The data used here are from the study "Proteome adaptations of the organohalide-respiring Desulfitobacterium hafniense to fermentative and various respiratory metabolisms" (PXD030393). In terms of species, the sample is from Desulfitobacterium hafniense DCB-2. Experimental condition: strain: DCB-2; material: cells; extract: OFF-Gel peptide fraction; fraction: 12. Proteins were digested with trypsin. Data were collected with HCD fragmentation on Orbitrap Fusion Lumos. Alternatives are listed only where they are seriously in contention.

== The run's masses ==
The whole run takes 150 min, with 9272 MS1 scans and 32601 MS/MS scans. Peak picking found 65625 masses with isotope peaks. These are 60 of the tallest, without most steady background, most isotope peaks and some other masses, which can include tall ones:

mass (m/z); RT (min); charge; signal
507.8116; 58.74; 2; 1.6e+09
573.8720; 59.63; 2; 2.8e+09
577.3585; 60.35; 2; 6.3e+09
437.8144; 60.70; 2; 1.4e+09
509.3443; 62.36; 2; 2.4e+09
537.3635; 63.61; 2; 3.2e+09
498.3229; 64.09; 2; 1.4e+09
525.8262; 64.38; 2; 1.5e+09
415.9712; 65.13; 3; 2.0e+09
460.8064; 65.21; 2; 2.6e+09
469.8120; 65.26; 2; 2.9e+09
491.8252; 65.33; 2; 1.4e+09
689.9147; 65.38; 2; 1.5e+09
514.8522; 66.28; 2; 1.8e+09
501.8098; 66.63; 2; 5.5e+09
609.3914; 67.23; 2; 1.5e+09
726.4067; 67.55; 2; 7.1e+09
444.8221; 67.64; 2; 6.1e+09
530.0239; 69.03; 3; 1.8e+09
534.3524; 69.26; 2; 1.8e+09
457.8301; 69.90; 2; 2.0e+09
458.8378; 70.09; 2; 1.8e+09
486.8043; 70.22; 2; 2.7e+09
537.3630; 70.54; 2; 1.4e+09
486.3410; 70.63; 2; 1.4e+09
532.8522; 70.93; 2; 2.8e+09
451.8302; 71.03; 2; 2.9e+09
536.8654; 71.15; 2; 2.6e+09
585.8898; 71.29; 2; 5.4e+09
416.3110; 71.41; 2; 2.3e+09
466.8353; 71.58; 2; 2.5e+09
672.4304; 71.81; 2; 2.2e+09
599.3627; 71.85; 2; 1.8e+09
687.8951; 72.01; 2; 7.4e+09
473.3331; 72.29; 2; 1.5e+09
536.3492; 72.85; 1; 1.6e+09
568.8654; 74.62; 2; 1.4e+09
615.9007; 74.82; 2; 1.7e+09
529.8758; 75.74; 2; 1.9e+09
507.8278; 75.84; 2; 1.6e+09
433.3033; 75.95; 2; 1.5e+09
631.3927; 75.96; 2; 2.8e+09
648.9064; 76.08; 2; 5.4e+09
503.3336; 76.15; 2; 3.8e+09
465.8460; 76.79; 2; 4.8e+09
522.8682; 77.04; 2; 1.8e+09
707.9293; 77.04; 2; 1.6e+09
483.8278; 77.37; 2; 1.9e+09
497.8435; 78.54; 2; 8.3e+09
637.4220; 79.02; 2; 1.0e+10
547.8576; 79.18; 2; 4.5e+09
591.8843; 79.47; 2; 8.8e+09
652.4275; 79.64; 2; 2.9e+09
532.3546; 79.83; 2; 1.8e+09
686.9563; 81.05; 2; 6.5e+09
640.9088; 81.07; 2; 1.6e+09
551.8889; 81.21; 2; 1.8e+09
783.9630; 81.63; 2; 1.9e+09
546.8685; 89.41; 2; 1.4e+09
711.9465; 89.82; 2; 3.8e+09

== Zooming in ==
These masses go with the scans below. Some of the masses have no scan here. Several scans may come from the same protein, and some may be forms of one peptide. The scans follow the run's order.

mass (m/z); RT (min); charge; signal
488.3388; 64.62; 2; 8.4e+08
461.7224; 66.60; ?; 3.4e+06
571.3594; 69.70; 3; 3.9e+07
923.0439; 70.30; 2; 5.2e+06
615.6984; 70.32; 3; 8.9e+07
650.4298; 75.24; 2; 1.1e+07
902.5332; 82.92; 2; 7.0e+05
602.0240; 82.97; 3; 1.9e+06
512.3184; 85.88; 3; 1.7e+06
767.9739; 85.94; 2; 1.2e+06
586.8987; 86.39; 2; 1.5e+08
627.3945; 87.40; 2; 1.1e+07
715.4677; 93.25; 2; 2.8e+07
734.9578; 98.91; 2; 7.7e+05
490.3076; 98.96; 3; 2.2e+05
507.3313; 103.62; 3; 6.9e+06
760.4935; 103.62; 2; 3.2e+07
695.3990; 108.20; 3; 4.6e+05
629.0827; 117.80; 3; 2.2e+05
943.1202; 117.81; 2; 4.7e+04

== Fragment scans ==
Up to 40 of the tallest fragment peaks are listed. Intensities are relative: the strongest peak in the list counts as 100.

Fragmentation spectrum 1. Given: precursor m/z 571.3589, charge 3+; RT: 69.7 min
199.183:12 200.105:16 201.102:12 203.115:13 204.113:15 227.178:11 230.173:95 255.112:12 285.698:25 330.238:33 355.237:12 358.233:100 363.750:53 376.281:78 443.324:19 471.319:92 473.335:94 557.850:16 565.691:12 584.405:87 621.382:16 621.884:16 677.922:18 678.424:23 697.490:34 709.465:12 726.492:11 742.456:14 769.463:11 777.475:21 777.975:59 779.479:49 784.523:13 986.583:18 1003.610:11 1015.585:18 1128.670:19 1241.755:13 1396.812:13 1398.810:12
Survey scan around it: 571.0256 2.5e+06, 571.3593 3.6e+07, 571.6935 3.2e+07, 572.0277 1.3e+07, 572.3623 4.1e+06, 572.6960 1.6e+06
Labelled peaks:
int II-CO	199.183
int II	227.178
intact tag	230.173
y3^2	285.698
a1	330.238
y4-NH3^2	355.237
b1	358.233
y4^2	363.750
y1	376.281
a2	443.324
b2	471.319
y2	473.335
precursor-NH3^3	565.691
b3	584.405
y9^2	621.382
y9^2 M+1	621.884
y10^2	677.922
y10^2 M+1	678.424
b4	697.490
y4-NH3	709.465
y4	726.492
b5	784.523
b7	986.583
y7	1015.585
y8	1128.670
y9	1241.755
Best match: [TMT6plex]-QIIISSDRPPK[TMT6plex]
Certainty: near certain, 99%
Source protein: Chromosomal replication initiator protein DnaA (dnaA, B8FXW6)

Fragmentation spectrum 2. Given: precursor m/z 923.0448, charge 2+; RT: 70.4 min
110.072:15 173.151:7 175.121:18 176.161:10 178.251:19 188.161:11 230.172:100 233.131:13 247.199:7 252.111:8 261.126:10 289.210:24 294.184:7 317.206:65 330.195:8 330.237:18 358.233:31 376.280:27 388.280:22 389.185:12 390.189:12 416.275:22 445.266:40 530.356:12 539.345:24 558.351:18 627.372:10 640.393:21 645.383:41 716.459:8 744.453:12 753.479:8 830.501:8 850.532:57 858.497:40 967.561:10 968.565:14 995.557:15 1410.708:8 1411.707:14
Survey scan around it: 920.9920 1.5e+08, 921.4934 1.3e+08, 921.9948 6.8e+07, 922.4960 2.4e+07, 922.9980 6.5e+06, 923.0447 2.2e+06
Labelled peaks:
imm(H)	110.072
intact tag	230.172
int NH	252.111
a1	330.237
b1	358.233
y1	376.280
b2	445.266
a3	530.356
y2	539.345
b3	558.351
b4-H2O	627.372
y3	640.393
b4	645.383
a5	716.459
b5	744.453
y4	753.479
a6	830.501
y5	850.532
b6	858.497
a7	967.561
b7	995.557
Best match: [TMT6plex]-QSISVNHPLTYK[TMT6plex]
Certainty: near certain, 99%
Source protein: ResB family protein (Dhaf_3358, B8G2M6)

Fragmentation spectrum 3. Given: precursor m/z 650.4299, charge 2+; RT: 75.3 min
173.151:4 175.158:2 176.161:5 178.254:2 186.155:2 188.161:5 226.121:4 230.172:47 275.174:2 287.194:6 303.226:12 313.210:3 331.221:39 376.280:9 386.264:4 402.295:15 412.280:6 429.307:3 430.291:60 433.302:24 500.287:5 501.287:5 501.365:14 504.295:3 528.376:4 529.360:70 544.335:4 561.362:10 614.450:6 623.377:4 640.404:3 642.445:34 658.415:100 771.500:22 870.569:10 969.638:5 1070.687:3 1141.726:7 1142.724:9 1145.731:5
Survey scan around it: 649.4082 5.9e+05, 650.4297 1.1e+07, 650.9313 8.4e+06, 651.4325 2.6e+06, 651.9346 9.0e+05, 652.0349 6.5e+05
Labelled peaks:
int PQ	226.121
intact tag	230.172
a1	303.226
b1	331.221
y1	376.280
a2	402.295
b2-H2O	412.280
b2	430.291
y2	433.302
a3	501.365
b3	529.360
y3-NH3	544.335
y3	561.362
a4	614.450
y4-H2O	640.404
b4	642.445
y4	658.415
y5	771.500
y6	870.569
y7	969.638
Best match: [TMT6plex]-TVVLPQGK[TMT6plex]
Certainty: near certain, 99%
Source protein: Nuclease SbcCD subunit C (Dhaf_0760, B8FW38)

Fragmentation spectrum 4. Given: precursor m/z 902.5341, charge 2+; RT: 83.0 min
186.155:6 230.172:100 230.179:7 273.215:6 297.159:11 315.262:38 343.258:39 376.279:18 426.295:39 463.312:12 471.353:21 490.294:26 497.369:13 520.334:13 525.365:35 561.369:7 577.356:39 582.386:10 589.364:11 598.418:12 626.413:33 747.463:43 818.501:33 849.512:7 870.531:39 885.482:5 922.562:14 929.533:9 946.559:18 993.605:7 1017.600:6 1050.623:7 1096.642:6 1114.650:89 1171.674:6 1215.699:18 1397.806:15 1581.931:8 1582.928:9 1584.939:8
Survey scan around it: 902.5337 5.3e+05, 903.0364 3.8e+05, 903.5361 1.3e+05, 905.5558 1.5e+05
Labelled peaks:
intact tag	230.172
int PAQ	297.159
a1	315.262
b1	343.258
y1	376.279
b2-CH4SO	426.295
y2	463.312
b2	490.294
y3	520.334
b3-CH4SO	525.365
a3	561.369
y4	577.356
b3	589.364
b4-CH4SO	626.413
y6	747.463
y7	818.501
precursor-CH4SO^2	870.531
b7-CH4SO	922.562
y8-NH3	929.533
y8	946.559
b8-CH4SO	993.605
y9	1017.600
b9-CH4SO	1050.623
y10-H2O	1096.642
y10	1114.650
y11	1215.699
y13-CH4SO	1397.806
Best match: [TMT6plex]-LM[Oxidation]VTPAQAGLGGSK[TMT6plex]
Certainty: near certain, 99%
Source protein: Nuclease SbcCD subunit C (Dhaf_0760, B8FW38)

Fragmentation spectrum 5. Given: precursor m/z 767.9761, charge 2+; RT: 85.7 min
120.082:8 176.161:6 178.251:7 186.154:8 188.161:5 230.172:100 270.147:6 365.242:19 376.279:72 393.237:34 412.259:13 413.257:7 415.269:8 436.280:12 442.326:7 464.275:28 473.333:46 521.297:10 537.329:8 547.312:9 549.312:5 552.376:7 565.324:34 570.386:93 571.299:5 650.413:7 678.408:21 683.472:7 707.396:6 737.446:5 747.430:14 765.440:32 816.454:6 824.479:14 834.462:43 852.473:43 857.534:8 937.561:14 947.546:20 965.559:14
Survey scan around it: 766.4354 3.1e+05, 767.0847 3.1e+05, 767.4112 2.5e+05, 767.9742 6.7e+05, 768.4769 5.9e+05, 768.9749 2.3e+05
Labelled peaks:
intact tag	230.172
a1	365.242
y1	376.279
b1	393.237
a2	436.280
b2	464.275
y2	473.333
a3	537.329
b3-H2O	547.312
y3-H2O	552.376
b3	565.324
y3	570.386
a4	650.413
b4	678.408
y4	683.472
a5	737.446
b5-H2O	747.430
b5	765.440
a6	824.479
b6-H2O	834.462
b6	852.473
y6	857.534
a7	937.561
b7-H2O	947.546
b7	965.559
Best match: [TMT6plex]-YATLSSLPPK[TMT6plex]
Certainty: near certain, 99%
Source protein: Acetyl-coenzyme A carboxylase carboxyl transferase subunit beta (accD, B8FTK7)

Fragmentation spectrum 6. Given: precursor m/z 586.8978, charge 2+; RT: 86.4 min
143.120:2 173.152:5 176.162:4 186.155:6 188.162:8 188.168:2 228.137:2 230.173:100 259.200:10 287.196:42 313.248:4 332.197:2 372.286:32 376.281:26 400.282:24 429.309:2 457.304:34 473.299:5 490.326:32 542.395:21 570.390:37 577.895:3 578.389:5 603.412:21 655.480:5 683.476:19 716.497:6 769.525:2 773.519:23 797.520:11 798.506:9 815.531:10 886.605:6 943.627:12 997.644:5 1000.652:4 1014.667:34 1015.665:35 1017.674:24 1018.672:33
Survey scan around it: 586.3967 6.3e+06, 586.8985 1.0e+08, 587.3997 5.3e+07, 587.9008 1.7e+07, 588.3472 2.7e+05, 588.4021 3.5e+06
Labelled peaks:
int LN	228.137
intact tag	230.173
a1	259.200
b1	287.196
a2	372.286
y1	376.281
b2	400.282
a3	429.309
b3	457.304
y2-NH3	473.299
y2	490.326
a4	542.395
b4	570.390
precursor-H2O^2	577.895
precursor-NH3^2	578.389
y3	603.412
a5	655.480
b5	683.476
y4	716.497
a6	769.525
y5	773.519
b6	797.520
y6	886.605
Best match: [TMT6plex]-GIGLLNK[TMT6plex]
Certainty: near certain, 99%
Source protein: Riboflavin biosynthesis protein RibBA (ribBA, B8FXB5)

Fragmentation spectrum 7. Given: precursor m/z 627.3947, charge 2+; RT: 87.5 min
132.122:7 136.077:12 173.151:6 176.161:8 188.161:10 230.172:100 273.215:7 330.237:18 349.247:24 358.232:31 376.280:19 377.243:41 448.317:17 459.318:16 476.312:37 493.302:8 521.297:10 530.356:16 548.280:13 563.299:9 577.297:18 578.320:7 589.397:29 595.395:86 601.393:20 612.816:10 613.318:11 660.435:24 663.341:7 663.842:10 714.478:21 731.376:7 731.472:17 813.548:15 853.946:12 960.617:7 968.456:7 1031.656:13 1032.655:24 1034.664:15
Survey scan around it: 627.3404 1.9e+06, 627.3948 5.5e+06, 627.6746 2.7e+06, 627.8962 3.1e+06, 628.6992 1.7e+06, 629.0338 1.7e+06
Labelled peaks:
intact tag	230.172
a1	349.247
y1	376.280
b1	377.243
a2	448.317
y2-CH4SO	459.318
b2	476.312
y3-CH4SO	530.356
b3	589.397
precursor-CH4SO^2	595.395
y4-CH4SO	601.393
b4	660.435
y5-CH4SO	714.478
b5	731.472
y6-CH4SO	813.548
Best match: [TMT6plex]-FVLAAM[Oxidation]K[TMT6plex]
Certainty: near certain, 99%
Source protein: ResB family protein (Dhaf_3358, B8G2M6)

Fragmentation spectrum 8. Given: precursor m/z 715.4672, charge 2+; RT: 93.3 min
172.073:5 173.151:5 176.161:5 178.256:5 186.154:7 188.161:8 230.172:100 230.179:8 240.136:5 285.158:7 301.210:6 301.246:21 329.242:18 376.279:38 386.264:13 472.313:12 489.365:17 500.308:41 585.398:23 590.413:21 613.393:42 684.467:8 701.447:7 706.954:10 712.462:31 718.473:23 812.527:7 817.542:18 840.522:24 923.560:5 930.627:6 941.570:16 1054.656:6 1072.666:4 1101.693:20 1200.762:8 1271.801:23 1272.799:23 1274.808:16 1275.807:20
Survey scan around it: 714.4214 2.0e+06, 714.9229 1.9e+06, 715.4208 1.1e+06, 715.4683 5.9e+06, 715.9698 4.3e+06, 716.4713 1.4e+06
Labelled peaks:
int GN	172.073
intact tag	230.172
int GNL	285.158
a1	301.246
b1	329.242
y1	376.279
b2	386.264
a3	472.313
y2	489.365
b3	500.308
a4	585.398
y3	590.413
b4	613.393
a5	684.467
y4-NH3	701.447
precursor-NH3^2	706.954
b5	712.462
y4	718.473
a6	812.527
y5	817.542
b6	840.522
b7-H2O	923.560
y6	930.627
b7	941.570
b8	1054.656
y8	1101.693
Best match: [TMT6plex]-VGNLVQTLK[TMT6plex]
Certainty: near certain, 99%
Source protein: RNA methyltransferase, TrmH family, group 3 (Dhaf_0401, B8G1U5)

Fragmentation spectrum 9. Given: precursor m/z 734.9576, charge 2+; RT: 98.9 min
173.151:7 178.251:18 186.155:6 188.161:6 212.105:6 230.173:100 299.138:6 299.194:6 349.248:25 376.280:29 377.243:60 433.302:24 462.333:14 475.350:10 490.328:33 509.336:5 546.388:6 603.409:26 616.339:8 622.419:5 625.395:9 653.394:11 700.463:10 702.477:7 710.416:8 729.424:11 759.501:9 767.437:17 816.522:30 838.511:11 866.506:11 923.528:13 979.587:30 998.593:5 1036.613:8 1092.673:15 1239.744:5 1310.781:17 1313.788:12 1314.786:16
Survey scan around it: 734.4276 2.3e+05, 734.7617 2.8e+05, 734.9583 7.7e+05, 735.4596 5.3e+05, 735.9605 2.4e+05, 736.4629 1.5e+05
Labelled peaks:
intact tag	230.173
a1	349.248
y1	376.280
b1	377.243
y2	433.302
a2	462.333
b2	490.328
y3	546.388
y4	603.409
a3	625.395
b3	653.394
y5	702.477
b4	710.416
y6	759.501
b5	767.437
y7	816.522
a6	838.511
b6	866.506
b7	923.528
y8	979.587
b8	1036.613
y9	1092.673
Best match: [TMT6plex]-FIYGGVGLGK[TMT6plex]
Certainty: near certain, 99%
Source protein: Chromosomal replication initiator protein DnaA (dnaA, B8FXW6)

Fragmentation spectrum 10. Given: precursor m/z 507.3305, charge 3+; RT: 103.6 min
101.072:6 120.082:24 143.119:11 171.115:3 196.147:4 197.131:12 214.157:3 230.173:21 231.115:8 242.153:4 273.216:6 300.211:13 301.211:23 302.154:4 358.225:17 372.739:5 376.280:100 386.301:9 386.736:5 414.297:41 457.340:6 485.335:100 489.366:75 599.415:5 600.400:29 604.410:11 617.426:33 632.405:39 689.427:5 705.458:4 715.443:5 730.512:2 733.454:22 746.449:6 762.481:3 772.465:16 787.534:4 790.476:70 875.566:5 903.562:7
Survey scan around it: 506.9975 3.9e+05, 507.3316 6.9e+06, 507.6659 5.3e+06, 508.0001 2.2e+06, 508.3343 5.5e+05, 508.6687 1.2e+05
Labelled peaks:
imm(Q)	101.072
imm(F)	120.082
int GL-CO	143.119
int GL	171.115
int LQ-CO	214.157
intact tag	230.173
int LQ	242.153
a1	273.216
b1	301.211
y1	376.280
a2	386.301
b2	414.297
a3	457.340
b3	485.335
y2	489.366
y3-H2O	599.415
y3-NH3	600.400
a4	604.410
y3	617.426
b4	632.405
a5	705.458
b5-H2O	715.443
y4	730.512
b5	733.454
a6	762.481
b6-H2O	772.465
y5	787.534
b6	790.476
a7	875.566
b7	903.562
Best match: [TMT6plex]-AIAFTGLQIK[TMT6plex]
Certainty: near certain, 99%
Source protein: ResB family protein (Dhaf_3358, B8G2M6)

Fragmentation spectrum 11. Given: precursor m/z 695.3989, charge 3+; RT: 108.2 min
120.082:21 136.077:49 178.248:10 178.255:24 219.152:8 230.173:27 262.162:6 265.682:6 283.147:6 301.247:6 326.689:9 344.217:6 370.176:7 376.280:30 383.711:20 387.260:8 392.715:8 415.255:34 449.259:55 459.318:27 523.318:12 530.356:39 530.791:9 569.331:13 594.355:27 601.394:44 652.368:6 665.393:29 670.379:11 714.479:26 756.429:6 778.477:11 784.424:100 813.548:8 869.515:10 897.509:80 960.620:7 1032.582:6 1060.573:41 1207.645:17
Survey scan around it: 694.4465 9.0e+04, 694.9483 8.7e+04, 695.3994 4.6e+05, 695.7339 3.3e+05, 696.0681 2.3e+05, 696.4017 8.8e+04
Labelled peaks:
imm(F)	120.082
imm(Y)	136.077
intact tag	230.173
y2^2	262.162
b1	344.217
int PGTN	370.176
y1	376.280
a2	387.260
b2	415.255
y2-CH4SO	459.318
y2	523.318
y3-CH4SO	530.356
b4	569.331
y3	594.355
y4-CH4SO	601.394
b5-H2O	652.368
y4	665.393
b5	670.379
y5-CH4SO	714.479
a6	756.429
y5	778.477
b6	784.424
y6-CH4SO	813.548
a7	869.515
b7	897.509
y7-CH4SO	960.620
a8	1032.582
b8	1060.573
b9	1207.645
Best match: [TMT6plex]-NAPGTNLYFVLAAM[Oxidation]K[TMT6plex]
Certainty: near certain, 99%
Source protein: ResB family protein (Dhaf_3358, B8G2M6)

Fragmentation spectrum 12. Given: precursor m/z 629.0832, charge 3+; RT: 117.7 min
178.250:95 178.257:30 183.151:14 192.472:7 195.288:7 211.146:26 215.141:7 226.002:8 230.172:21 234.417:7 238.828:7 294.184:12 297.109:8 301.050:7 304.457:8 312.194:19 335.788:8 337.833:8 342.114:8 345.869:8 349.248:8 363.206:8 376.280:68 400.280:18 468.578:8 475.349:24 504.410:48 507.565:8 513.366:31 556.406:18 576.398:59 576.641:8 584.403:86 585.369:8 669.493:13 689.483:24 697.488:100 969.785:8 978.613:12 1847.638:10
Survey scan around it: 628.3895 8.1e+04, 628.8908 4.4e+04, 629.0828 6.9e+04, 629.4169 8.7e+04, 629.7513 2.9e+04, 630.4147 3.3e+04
Labelled peaks:
int IP-CO	183.151
int IP	211.146
int LT	215.141
intact tag	230.172
int PLT-H2O	294.184
int PLT	312.194
y1	376.280
b2	400.280
y2	475.349
b3	513.366
a4	556.406
y3	576.398
b4	584.403
a5	669.493
y4	689.483
b5	697.488
y7	978.613
Best match: [TMT6plex]-AVLAIPLTSTLTVK[TMT6plex]
Certainty: near certain, 99%
Source protein: DUF1659 domain-containing protein (Dhaf_2868, B8FXH2)

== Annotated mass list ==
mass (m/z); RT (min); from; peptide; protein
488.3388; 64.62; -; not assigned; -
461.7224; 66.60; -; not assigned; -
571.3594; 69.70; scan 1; [TMT6plex]-QIIISSDRPPK[TMT6plex]; dnaA
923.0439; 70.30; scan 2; [TMT6plex]-QSISVNHPLTYK[TMT6plex]; ResB family protein (B8G2M6)
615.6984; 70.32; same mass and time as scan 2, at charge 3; [TMT6plex]-QSISVNHPLTYK[TMT6plex]; ResB family protein (B8G2M6)
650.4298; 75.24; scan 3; [TMT6plex]-TVVLPQGK[TMT6plex]; Nuclease SbcCD subunit C (B8FW38)
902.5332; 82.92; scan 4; [TMT6plex]-LM[Oxidation]VTPAQAGLGGSK[TMT6plex]; Nuclease SbcCD subunit C (B8FW38)
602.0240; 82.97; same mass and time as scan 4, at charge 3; [TMT6plex]-LM[Oxidation]VTPAQAGLGGSK[TMT6plex]; Nuclease SbcCD subunit C (B8FW38)
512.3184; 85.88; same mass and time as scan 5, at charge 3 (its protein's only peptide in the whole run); [TMT6plex]-YATLSSLPPK[TMT6plex]; accD (rests on one peptide)
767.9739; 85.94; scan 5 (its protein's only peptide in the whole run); [TMT6plex]-YATLSSLPPK[TMT6plex]; accD (rests on one peptide)
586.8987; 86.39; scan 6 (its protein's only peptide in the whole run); [TMT6plex]-GIGLLNK[TMT6plex]; ribBA (rests on one peptide)
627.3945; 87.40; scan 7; [TMT6plex]-FVLAAM[Oxidation]K[TMT6plex]; ResB family protein (B8G2M6)
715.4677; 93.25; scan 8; [TMT6plex]-VGNLVQTLK[TMT6plex]; RNA methyltransferase, TrmH family, group 3 (B8G1U5)
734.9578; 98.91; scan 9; [TMT6plex]-FIYGGVGLGK[TMT6plex]; dnaA
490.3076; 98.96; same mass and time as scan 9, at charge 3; [TMT6plex]-FIYGGVGLGK[TMT6plex]; dnaA
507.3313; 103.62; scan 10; [TMT6plex]-AIAFTGLQIK[TMT6plex]; ResB family protein (B8G2M6)
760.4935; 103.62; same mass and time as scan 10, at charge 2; [TMT6plex]-AIAFTGLQIK[TMT6plex]; ResB family protein (B8G2M6)
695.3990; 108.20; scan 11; [TMT6plex]-NAPGTNLYFVLAAM[Oxidation]K[TMT6plex]; ResB family protein (B8G2M6)
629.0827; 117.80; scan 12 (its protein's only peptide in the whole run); [TMT6plex]-AVLAIPLTSTLTVK[TMT6plex]; DUF1659 domain-containing protein (B8FXH2) (rests on one peptide)
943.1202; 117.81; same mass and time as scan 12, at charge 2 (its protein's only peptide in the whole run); [TMT6plex]-AVLAIPLTSTLTVK[TMT6plex]; DUF1659 domain-containing protein (B8FXH2) (rests on one peptide)

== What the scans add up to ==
- Scans 1 and 9: 2 peptides of Chromosomal replication initiator protein DnaA (dnaA, B8FXW6). These scans cover residues 149-158 and 243-253 of its 449 residues.
- Scans 2, 7, 10 and 11: 4 peptides of ResB family protein (Dhaf_3358, B8G2M6). These scans cover residues 248-259, 295-309 and 352-361 of its 434 residues.
- Scans 3 and 4: 2 peptides of Nuclease SbcCD subunit C (Dhaf_0760, B8FW38). These scans cover residues 145-152 and 1146-1159 of its 1165 residues.